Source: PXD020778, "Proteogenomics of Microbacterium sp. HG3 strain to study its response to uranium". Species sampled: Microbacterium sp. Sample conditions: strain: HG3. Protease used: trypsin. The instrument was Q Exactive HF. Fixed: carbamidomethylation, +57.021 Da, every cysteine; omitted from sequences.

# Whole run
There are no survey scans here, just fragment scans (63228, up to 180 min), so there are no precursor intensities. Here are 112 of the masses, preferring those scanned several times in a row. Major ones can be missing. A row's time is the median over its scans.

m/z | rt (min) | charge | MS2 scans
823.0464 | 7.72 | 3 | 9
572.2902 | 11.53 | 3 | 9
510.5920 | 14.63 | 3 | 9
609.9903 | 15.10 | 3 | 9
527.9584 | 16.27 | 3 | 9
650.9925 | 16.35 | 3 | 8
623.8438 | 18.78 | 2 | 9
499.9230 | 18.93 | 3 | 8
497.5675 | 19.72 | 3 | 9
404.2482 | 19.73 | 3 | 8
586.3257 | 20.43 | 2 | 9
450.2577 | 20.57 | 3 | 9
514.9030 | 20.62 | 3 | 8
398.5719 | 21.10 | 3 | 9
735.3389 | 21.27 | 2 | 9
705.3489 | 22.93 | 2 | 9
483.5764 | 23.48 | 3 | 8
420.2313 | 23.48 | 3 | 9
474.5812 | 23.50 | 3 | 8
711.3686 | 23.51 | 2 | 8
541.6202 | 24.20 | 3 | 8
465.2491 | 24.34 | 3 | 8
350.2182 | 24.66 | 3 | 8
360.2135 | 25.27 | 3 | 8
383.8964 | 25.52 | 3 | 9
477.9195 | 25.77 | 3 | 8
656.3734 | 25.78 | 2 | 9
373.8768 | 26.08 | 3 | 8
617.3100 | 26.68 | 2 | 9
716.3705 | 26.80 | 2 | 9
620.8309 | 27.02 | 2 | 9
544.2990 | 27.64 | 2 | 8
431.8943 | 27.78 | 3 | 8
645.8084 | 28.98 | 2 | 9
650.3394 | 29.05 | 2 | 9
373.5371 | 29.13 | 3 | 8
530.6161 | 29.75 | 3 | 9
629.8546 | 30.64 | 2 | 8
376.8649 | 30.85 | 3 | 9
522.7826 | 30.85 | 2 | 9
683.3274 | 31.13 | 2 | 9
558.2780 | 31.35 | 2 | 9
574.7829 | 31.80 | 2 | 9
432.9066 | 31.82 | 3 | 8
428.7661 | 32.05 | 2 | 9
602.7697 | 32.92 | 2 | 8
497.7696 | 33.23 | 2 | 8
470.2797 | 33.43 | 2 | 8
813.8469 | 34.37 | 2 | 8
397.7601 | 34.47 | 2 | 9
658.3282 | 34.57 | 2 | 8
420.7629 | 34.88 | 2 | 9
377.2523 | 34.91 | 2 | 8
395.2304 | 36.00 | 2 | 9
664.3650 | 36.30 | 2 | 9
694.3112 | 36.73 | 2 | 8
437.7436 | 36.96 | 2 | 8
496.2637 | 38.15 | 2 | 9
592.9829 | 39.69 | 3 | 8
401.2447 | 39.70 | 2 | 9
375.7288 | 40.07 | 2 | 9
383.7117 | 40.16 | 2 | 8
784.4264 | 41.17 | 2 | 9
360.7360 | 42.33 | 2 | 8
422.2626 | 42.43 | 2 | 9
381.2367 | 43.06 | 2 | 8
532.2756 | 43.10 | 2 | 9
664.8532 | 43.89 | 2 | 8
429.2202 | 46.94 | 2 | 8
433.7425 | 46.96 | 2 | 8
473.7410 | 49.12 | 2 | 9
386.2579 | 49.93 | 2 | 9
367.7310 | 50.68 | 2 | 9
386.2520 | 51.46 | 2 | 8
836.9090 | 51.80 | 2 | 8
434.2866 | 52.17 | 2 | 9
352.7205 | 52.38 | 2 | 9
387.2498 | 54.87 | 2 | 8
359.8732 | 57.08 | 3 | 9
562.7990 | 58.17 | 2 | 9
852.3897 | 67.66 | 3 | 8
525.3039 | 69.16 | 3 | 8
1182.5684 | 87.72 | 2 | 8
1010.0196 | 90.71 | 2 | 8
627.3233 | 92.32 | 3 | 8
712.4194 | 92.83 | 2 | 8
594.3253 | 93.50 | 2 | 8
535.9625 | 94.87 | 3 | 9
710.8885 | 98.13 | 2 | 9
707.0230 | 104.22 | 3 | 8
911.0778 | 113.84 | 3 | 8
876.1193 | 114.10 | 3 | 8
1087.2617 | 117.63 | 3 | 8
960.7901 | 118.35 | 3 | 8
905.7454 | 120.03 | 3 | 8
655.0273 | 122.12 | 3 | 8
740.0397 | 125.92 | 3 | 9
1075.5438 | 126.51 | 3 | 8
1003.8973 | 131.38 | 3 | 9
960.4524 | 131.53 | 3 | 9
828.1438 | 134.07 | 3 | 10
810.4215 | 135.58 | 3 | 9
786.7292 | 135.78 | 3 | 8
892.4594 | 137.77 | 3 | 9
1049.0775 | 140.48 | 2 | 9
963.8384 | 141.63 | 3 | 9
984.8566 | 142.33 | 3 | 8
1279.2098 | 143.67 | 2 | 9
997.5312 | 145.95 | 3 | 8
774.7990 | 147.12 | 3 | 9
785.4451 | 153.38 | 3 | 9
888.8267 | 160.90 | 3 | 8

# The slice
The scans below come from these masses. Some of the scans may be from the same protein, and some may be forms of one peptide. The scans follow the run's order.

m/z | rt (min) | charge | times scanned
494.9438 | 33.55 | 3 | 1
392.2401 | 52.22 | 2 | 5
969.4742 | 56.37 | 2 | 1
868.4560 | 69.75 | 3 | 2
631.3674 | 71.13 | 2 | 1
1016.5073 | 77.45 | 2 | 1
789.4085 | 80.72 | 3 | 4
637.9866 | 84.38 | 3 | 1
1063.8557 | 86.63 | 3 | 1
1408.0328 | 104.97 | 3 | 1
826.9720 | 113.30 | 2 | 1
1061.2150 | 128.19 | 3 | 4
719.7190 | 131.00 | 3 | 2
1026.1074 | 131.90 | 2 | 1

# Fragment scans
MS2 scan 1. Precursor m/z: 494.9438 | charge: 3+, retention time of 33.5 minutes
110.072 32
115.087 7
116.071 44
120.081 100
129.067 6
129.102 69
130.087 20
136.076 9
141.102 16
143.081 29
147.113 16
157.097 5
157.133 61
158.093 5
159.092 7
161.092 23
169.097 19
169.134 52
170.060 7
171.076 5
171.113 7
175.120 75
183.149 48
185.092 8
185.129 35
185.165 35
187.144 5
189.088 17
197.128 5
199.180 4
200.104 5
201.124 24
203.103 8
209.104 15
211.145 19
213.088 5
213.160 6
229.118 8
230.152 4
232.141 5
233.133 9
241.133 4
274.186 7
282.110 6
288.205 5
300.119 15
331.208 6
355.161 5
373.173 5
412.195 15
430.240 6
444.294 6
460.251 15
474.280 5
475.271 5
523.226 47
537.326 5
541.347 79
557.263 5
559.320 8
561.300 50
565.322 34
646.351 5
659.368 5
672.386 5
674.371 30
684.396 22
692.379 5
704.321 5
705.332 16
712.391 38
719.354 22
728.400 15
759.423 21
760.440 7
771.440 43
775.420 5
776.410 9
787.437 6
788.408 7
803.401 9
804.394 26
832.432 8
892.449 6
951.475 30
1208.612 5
Assignments: 175.120 y1 +R, 460.251 y4 +GID, 561.300 y5 +T, 771.440 y7 +PL, 565.322 b5, 712.391 b6 +F, 158.093 y1-NH3, 241.133 b2-NH3, 646.351 b12-NH3 2+, 537.326 a5, 684.396 a6, 110.072 immonium H, 120.081 immonium F
Hits:
#1 TRVHAFPLTGIDR (firm, 99%)

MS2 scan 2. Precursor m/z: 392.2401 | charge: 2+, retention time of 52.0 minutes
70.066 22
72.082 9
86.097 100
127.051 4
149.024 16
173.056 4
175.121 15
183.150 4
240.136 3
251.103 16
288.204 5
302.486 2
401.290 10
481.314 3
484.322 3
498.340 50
Assignments: 175.121 y1 +R, 288.204 y2 +I, 401.290 y3 +L, 498.340 y4 +P, 173.056 b2 +GD, 481.314 y4-NH3, 70.066 immonium P, 86.097 immonium L/I
Hits:
#1 GDLPLIR (tentative, 50%)
#2 GDLPLLR (tentative, 50%)
The sequence fits with Ile and with Leu.
From: Acyl-CoA synthetase (PWF71_06360, A0AAJ5VDP3, Microbacterium maritypicum)

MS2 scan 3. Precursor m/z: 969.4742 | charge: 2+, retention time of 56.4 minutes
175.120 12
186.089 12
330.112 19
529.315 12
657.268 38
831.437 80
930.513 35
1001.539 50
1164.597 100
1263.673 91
Assignments: 175.120 y1 +R, 529.315 y5, 831.437 y9, 930.513 y10 +V, 1001.539 y11 +A, 1164.597 y12 +Y, 1263.673 y13 +V, 330.112 b3-H2O, 657.268 b7-H2O
Hits:
#1 EAM[Oxidation]GGNVVYAVSGSAPLGSR (good, 90%)
From: Acyl-CoA synthetase (PWF71_06360, A0AAJ5VDP3, Microbacterium maritypicum)

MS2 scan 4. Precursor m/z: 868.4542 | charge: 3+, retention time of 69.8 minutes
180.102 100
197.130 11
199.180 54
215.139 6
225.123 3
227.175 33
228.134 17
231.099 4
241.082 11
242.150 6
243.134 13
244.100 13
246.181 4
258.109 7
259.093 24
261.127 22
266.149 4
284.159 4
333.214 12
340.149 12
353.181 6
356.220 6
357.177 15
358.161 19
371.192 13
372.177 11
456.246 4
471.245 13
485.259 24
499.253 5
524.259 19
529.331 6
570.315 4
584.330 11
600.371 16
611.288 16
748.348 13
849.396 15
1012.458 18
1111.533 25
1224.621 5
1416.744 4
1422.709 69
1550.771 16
Assignments: 524.259 y4, 611.288 y5 +S, 748.348 y6 +H, 849.396 y7 +T, 1012.458 y8 +Y, 1111.533 y9 +V, 1224.621 y10 +I, 1422.709 y12 +PT, 1550.771 y13 +Q, 227.175 b2 +II, 356.220 b3 +E, 485.259 b4 +E, 584.330 b5 +V, 199.180 a2, 197.130 internal TI-H2O, 215.139 internal TI, 225.123 internal IE-H2O, 228.134 internal VQ, 231.099 internal EE-CO, 241.082 internal EE-H2O, 242.150 internal IQ, 243.134 internal IE, 258.109 internal QE, 259.093 internal EE, 340.149 internal EEV-H2O, 353.181 internal QEI-H2O, 357.177 internal VQE, 358.161 internal EEV, 371.192 internal QEI, 372.177 internal IEE, 456.246 internal EVVQ, 471.245 internal IEEV, 499.253 internal QEIQ
Hits:
#1 IIEEVVQEIQPTIVYTHSPHDR (firm, 99%)

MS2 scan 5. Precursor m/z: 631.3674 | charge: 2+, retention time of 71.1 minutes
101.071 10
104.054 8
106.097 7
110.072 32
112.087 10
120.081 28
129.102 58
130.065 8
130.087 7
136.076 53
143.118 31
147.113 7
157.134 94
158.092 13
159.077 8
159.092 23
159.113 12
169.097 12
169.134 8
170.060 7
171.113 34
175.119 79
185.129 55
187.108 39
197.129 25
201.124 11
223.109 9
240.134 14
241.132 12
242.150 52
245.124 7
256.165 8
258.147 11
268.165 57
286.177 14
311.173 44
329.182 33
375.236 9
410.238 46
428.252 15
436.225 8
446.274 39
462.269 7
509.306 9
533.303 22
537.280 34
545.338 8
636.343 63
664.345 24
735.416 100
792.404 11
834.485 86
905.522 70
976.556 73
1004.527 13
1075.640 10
Assignments: 175.119 y1 +R, 436.225 y3 +FN, 537.280 y4 +T, 636.343 y5 +V, 735.416 y6 +V, 834.485 y7 +V, 905.522 y8 +A, 976.556 y9 +A, 1075.640 y10 +V, 187.108 b2 +VS, 286.177 b3 +V, 428.252 b5 +AA, 158.092 y1-NH3, 169.097 b2-H2O, 268.165 b3-H2O, 410.238 b5-H2O, 509.306 b6-H2O, 159.113 a2, 143.118 internal VA-CO, 171.113 internal VA, 201.124 internal VT, 240.134 internal SVA-H2O, 242.150 internal VAA, 258.147 internal SVA, 329.182 internal SVAA, 112.087 immonium R-NH3, 120.081 immonium F
Hits:
#1 VSVAAVVVTFNR (firm, 99%)

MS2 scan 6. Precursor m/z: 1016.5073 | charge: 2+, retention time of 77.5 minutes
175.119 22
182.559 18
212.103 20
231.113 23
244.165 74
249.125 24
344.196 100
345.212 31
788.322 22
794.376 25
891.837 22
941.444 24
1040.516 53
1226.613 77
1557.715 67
Assignments: 244.165 y2 +PK, 345.212 y3 +T, 1226.613 y11, 1557.715 y14 +DSE, 249.125 b2 +FT, 231.113 b2-H2O, 344.196 b3-H2O
Hits:
#1 FTILDSEWTEASGHLTPK (good, 90%)
From: Acyl-CoA synthetase (PWF71_06360, A0AAJ5VDP3, Microbacterium maritypicum)

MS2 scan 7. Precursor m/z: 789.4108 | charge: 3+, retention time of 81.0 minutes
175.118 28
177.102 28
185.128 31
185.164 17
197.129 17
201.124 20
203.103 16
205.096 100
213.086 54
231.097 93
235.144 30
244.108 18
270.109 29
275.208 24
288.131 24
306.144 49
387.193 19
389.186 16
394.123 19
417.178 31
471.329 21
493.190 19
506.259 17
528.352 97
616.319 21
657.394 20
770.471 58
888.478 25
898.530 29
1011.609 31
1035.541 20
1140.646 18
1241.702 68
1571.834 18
Assignments: 275.208 y2 +KK, 471.329 y4 +PV, 528.352 y5 +G, 657.394 y6 +E, 770.471 y7 +L, 898.530 y8 +Q, 1011.609 y9 +L, 1140.646 y10 +E, 1241.702 y11 +T, 205.096 b2 +FG, 306.144 b3 +T, 288.131 b3-H2O, 417.178 b4-H2O, 177.102 a2, 197.129 internal PV, 201.124 internal VT, 203.103 internal TE-CO, 213.086 internal TE-H2O, 231.097 internal TE, 394.123 internal YDD, 493.190 internal VYDD
Hits:
#1 FGTEVVYDDVTELQLEGPVKK (firm, 99%)

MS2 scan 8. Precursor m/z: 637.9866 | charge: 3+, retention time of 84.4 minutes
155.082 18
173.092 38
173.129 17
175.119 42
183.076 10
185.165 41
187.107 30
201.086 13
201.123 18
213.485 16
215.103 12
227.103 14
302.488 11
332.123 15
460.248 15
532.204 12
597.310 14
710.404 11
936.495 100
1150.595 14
Assignments: 175.119 y1 +R, 460.248 y4 +GLD, 597.310 y5 +H, 710.404 y6 +I, 936.495 y8 +PE, 1150.595 y10 +DV, 201.086 b2 +EA, 183.076 b2-H2O, 532.204 b5-H2O, 173.092 a2, 173.129 internal SL-CO, 187.107 internal VD-CO, 201.123 internal SL, 215.103 internal VD, 227.103 internal PE
Hits:
#1 EAFDSLVDVPEIHGLDR (good, 90%)

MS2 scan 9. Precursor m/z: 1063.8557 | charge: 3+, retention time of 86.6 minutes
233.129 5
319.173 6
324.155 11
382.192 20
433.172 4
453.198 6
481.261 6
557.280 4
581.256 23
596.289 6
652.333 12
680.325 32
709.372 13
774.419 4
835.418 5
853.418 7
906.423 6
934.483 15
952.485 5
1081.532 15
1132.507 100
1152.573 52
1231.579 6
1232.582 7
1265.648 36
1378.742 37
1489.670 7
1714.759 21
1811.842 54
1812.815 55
Assignments: 319.173 y3 +GSR, 557.280 y5 +TH, 1132.507 y10, 1231.579 y11 +V, 680.325 y12 2+ +Q, 1714.759 y15 +PEE, 1811.842 y16 +P, 906.423 y16 2+, 382.192 b3 +MIH, 481.261 b4 +V, 596.289 b5 +D, 709.372 b6 +L, 853.418 b8 +GS, 952.485 b9 +V, 1081.532 b10 +E, 1152.573 b11 +A, 1265.648 b12 +I, 1378.742 b13 +L, 1232.582 y23-NH3 2+, 835.418 b8-H2O, 934.483 b9-H2O, 324.155 internal PPE, 453.198 internal PPEE, 581.256 internal PPEEQ
Hits:
#1 MIHVDLGSVEAILPPEEQVPGEEYTHGSR (firm, 99%)

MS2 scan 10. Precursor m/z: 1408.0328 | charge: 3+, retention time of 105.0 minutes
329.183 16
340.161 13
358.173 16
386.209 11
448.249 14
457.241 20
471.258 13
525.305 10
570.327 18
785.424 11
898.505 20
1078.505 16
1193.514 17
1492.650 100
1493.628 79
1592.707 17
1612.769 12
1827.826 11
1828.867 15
Assignments: 448.249 y4, 1078.505 y9, 1193.514 y10 +D, 1492.650 y13 +PSD, 1827.826 y16 +VHV, 1612.769 y29 2+, 329.183 b4, 386.209 b5 +G, 457.241 b6 +A, 570.327 b7 +I, 785.424 b9 +SQ, 898.505 b10 +L
Hits:
#1 AAVSGAISQLVGLEVVEVN[Deamidated]VEVNDVHVPSDDKDEEESRVS picked at isotope +1 (tentative, 40%)
#2 AAVSGAISQLVGLEVVEVNVEVN[Deamidated]DVHVPSDDKDEEESRVS picked at isotope +1 (speculative, 35%)
#3 AAVSGAISQLVGLEVVEVNVEVNDVHVPSDDKDEEESRVS picked at isotope +2 (speculative, 15%)
Deamidation and a 13C precursor both add about 1 Da.

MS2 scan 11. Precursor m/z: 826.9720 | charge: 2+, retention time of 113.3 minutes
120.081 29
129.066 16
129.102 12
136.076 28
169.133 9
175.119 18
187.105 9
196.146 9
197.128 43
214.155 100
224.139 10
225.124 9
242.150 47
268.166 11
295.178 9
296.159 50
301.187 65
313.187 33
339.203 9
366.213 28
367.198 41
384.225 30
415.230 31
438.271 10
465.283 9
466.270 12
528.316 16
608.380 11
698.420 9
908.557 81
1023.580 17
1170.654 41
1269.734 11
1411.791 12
Assignments: 301.187 y3 +PGK, 415.230 y4 +N, 528.316 y5 +L, 698.420 y7 +GI, 908.557 y9 +PL, 1023.580 y10 +D, 1170.654 y11 +F, 1269.734 y12 +V, 1411.791 y14 +AA, 242.150 b2 +QI, 313.187 b3 +A, 384.225 b4 +A, 129.102 y1-H2O, 187.105 y2-NH3, 224.139 b2-H2O, 225.124 b2-NH3, 295.178 b3-H2O, 296.159 b3-NH3, 366.213 b4-H2O, 367.198 b4-NH3, 465.283 b5-H2O, 466.270 b5-NH3, 214.155 a2, 268.166 internal PLG, 438.271 internal ILNP, 608.380 internal PLGILN, 120.081 immonium F
Hits:
#1 QIAAVFDPLGILNPGK (firm, 99%)
From: FAD-linked oxidase C-terminal domain-containing protein (PWF71_04890, A0AAJ5VCZ9, Microbacterium maritypicum)

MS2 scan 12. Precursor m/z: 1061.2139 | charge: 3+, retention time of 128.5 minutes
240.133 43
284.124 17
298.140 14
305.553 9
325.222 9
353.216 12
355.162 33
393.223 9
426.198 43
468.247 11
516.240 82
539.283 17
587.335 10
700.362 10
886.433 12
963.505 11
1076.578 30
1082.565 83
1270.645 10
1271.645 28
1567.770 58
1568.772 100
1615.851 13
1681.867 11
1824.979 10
Assignments: 516.240 y4, 700.362 y6 +AI, 886.433 y7 +W, 1082.565 y9 +PV, 1270.645 y11 +ST, 1567.770 y14 +PAE, 284.124 b3 +ADP, 355.162 b4 +A, 426.198 b5 +A, 539.283 b6 +L, 240.133 internal PAA, 298.140 internal PAE, 353.216 internal PAAL, 393.223 internal HAAL, 468.247 internal PAALD, 1568.772 y14 13C
Hits:
#1 ADPAALDDIVAAVHAALPAESTPVWAIPEDR (good, 90%)

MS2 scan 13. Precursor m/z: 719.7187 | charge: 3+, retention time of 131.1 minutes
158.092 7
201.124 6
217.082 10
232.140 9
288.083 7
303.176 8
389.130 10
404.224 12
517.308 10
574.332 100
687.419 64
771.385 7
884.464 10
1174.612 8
Assignments: 232.140 y2 +GR, 303.176 y3 +A, 404.224 y4 +T, 517.308 y5 +L, 574.332 y6 +G, 687.419 y7 +L, 1174.612 y12, 771.385 b8, 884.464 b9 +I, 158.092 y1-NH3, 201.124 internal LS, 217.082 internal SE, 288.083 internal DGD, 389.130 internal TDGD
Hits:
#1 AAADLLSEIVTDGDVLGLTAGR (good, 90%)

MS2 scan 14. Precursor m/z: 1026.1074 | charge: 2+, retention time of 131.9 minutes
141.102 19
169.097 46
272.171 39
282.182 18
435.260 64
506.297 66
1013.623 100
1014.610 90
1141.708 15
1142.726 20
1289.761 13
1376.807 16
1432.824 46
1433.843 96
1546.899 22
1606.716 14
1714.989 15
Assignments: 272.171 y2 +PR, 1141.708 y10, 1432.824 y13 +GSF, 435.260 b4, 506.297 b5 +A, 141.102 internal PA-CO, 169.097 internal PA, 282.182 internal LPA
Hits:
#1 [Gln->pyro-Glu]-QLLPALGSFKPTFLLAVPR (good, 85%)
#2 [Gln->pyro-Glu]-QLPLALGSFKPTFLLAVPR (speculative, 5%)
The peaks leave doubt about the order of one residue pair.
From: Acyl-CoA synthetase (PWF71_06360, A0AAJ5VDP3, Microbacterium maritypicum)

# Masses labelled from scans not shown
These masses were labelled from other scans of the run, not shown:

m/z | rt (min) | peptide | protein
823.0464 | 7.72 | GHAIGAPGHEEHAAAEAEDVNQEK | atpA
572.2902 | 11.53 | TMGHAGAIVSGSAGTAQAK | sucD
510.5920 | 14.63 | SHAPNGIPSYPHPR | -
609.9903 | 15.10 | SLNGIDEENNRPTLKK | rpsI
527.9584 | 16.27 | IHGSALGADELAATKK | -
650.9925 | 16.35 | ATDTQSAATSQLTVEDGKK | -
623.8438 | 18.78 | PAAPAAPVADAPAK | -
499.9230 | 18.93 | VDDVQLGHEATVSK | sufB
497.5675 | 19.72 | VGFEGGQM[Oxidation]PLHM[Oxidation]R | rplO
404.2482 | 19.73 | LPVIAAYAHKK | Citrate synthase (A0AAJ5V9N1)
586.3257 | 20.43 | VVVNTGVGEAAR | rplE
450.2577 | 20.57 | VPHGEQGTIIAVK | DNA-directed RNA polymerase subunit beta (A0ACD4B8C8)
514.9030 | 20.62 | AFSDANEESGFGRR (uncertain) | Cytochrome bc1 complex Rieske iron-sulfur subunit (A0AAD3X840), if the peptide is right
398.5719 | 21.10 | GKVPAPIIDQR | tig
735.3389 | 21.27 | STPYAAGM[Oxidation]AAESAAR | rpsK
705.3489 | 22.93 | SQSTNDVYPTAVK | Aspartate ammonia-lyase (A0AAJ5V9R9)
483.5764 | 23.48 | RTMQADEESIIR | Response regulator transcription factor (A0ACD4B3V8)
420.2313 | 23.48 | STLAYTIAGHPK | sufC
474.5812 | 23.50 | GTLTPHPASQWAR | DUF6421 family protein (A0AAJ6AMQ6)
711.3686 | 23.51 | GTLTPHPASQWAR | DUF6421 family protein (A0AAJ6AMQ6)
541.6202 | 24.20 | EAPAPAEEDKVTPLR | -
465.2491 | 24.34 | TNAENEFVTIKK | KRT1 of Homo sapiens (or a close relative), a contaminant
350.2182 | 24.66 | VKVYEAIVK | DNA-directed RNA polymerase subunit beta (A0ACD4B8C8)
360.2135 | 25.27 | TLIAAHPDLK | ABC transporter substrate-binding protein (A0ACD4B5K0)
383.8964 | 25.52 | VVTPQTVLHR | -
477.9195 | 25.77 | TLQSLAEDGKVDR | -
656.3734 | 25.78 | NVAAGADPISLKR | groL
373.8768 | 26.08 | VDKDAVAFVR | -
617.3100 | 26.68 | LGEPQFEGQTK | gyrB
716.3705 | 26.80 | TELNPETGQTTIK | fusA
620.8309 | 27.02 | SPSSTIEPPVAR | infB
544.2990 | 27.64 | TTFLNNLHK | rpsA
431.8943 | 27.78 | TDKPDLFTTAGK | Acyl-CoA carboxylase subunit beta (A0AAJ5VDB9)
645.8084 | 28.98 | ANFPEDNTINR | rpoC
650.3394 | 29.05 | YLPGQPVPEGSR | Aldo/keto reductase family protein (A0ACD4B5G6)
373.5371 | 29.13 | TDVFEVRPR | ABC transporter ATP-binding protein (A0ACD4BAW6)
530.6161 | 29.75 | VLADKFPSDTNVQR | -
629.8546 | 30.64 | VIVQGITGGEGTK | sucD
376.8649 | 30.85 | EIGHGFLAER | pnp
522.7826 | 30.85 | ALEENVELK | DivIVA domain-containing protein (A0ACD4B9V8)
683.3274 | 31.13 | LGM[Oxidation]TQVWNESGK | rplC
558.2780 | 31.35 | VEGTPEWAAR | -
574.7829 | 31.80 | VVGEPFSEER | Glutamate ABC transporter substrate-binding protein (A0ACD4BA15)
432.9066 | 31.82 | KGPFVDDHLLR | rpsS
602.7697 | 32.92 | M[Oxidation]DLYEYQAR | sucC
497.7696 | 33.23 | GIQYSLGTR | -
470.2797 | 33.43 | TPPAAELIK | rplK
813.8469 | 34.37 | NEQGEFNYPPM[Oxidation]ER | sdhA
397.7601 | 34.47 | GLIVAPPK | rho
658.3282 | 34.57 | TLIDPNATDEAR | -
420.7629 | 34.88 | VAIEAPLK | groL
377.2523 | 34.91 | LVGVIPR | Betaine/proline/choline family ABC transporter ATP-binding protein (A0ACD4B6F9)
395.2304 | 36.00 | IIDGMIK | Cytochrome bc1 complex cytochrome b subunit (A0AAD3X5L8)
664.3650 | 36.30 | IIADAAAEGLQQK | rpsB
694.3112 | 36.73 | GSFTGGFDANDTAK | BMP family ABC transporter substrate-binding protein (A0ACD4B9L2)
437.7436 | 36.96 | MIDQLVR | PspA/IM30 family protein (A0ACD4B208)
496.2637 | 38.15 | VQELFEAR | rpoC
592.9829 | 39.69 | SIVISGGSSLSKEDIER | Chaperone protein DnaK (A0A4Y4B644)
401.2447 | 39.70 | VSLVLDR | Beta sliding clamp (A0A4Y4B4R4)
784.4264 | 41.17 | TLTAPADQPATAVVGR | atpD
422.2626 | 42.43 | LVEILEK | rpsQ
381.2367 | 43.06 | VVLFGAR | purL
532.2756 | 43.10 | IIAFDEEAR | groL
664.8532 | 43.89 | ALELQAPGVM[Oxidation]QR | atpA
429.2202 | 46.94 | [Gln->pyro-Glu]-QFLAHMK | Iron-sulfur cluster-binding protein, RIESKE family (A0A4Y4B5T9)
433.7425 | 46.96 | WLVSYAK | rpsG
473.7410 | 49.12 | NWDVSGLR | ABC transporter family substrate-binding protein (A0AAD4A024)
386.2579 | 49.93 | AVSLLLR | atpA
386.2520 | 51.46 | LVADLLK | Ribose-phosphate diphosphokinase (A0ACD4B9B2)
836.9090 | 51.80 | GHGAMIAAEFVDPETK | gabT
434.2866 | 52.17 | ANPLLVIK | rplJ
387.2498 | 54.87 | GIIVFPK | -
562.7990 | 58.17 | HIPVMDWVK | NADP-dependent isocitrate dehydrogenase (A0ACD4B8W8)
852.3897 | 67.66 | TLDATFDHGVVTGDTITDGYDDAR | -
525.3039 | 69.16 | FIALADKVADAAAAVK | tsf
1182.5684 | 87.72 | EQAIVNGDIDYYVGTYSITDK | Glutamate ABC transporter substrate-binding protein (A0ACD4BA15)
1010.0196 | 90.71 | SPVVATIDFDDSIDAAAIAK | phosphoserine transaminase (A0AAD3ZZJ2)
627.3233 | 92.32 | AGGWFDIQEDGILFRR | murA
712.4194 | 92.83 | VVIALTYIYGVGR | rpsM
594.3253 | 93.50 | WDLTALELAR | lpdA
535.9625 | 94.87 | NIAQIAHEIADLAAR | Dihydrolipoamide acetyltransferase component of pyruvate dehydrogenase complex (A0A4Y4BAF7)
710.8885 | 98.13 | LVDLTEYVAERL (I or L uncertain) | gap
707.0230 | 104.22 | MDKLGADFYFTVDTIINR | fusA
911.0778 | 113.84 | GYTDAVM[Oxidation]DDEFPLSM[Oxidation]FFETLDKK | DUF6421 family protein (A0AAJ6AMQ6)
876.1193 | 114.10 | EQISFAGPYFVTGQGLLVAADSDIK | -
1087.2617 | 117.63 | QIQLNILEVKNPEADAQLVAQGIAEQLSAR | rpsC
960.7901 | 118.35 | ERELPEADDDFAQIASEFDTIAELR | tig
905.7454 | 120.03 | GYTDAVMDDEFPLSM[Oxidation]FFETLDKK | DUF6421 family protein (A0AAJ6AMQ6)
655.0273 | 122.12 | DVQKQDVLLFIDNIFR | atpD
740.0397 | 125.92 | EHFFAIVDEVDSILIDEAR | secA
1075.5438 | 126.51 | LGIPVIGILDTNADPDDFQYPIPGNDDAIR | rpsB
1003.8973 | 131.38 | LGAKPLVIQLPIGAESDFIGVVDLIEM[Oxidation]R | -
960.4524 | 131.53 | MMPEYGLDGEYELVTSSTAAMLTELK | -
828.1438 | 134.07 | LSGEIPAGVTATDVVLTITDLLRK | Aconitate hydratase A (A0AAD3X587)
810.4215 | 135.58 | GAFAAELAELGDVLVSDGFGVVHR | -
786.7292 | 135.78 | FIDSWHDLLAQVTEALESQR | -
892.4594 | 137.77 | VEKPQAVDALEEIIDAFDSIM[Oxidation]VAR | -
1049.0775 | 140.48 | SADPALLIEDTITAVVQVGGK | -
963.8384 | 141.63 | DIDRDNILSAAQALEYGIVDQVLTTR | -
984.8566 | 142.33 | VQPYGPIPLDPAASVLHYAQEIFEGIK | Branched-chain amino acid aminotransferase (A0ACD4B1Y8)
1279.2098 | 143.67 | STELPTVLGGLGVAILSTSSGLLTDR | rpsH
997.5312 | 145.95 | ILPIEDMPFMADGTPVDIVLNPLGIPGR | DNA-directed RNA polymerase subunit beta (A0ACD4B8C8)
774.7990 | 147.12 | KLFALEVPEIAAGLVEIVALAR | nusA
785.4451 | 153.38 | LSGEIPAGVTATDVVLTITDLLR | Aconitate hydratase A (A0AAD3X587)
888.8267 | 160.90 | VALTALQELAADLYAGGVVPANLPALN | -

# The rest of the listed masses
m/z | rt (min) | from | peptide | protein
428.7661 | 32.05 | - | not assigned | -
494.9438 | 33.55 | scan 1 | TRVHAFPLTGIDR | -
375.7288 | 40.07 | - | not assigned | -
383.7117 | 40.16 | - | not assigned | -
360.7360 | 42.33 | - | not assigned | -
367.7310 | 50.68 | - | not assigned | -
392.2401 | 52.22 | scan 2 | GDLPLIR (I or L uncertain) | Acyl-CoA synthetase (A0AAJ5VDP3)
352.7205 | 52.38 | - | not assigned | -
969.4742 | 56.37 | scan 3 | EAM[Oxidation]GGNVVYAVSGSAPLGSR | Acyl-CoA synthetase (A0AAJ5VDP3)
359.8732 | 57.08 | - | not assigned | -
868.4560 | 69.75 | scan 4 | IIEEVVQEIQPTIVYTHSPHDR | -
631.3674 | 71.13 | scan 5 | VSVAAVVVTFNR | -
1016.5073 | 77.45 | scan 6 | FTILDSEWTEASGHLTPK | Acyl-CoA synthetase (A0AAJ5VDP3)
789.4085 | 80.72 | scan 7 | FGTEVVYDDVTELQLEGPVKK | -
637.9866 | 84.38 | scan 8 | EAFDSLVDVPEIHGLDR | -
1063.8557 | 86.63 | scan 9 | MIHVDLGSVEAILPPEEQVPGEEYTHGSR | -
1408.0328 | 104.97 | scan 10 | AAVSGAISQLVGLEVVEVN[Deamidated]VEVNDVHVPSDDKDEEESRVS picked at isotope +1 (uncertain) | -
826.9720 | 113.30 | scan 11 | QIAAVFDPLGILNPGK | FAD-linked oxidase C-terminal domain-containing protein (A0AAJ5VCZ9)
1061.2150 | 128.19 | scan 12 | ADPAALDDIVAAVHAALPAESTPVWAIPEDR | -
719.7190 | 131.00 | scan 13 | AAADLLSEIVTDGDVLGLTAGR | -
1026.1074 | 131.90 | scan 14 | [Gln->pyro-Glu]-QLLPALGSFKPTFLLAVPR | Acyl-CoA synthetase (A0AAJ5VDP3)

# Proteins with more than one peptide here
- Scans 2, 3, 6 and 14: 4 peptides of Acyl-CoA synthetase (PWF71_06360, A0AAJ5VDP3, Microbacterium maritypicum). These scans cover residues 137-143, 258-276, 339-358 and 560-577 of its 610 residues.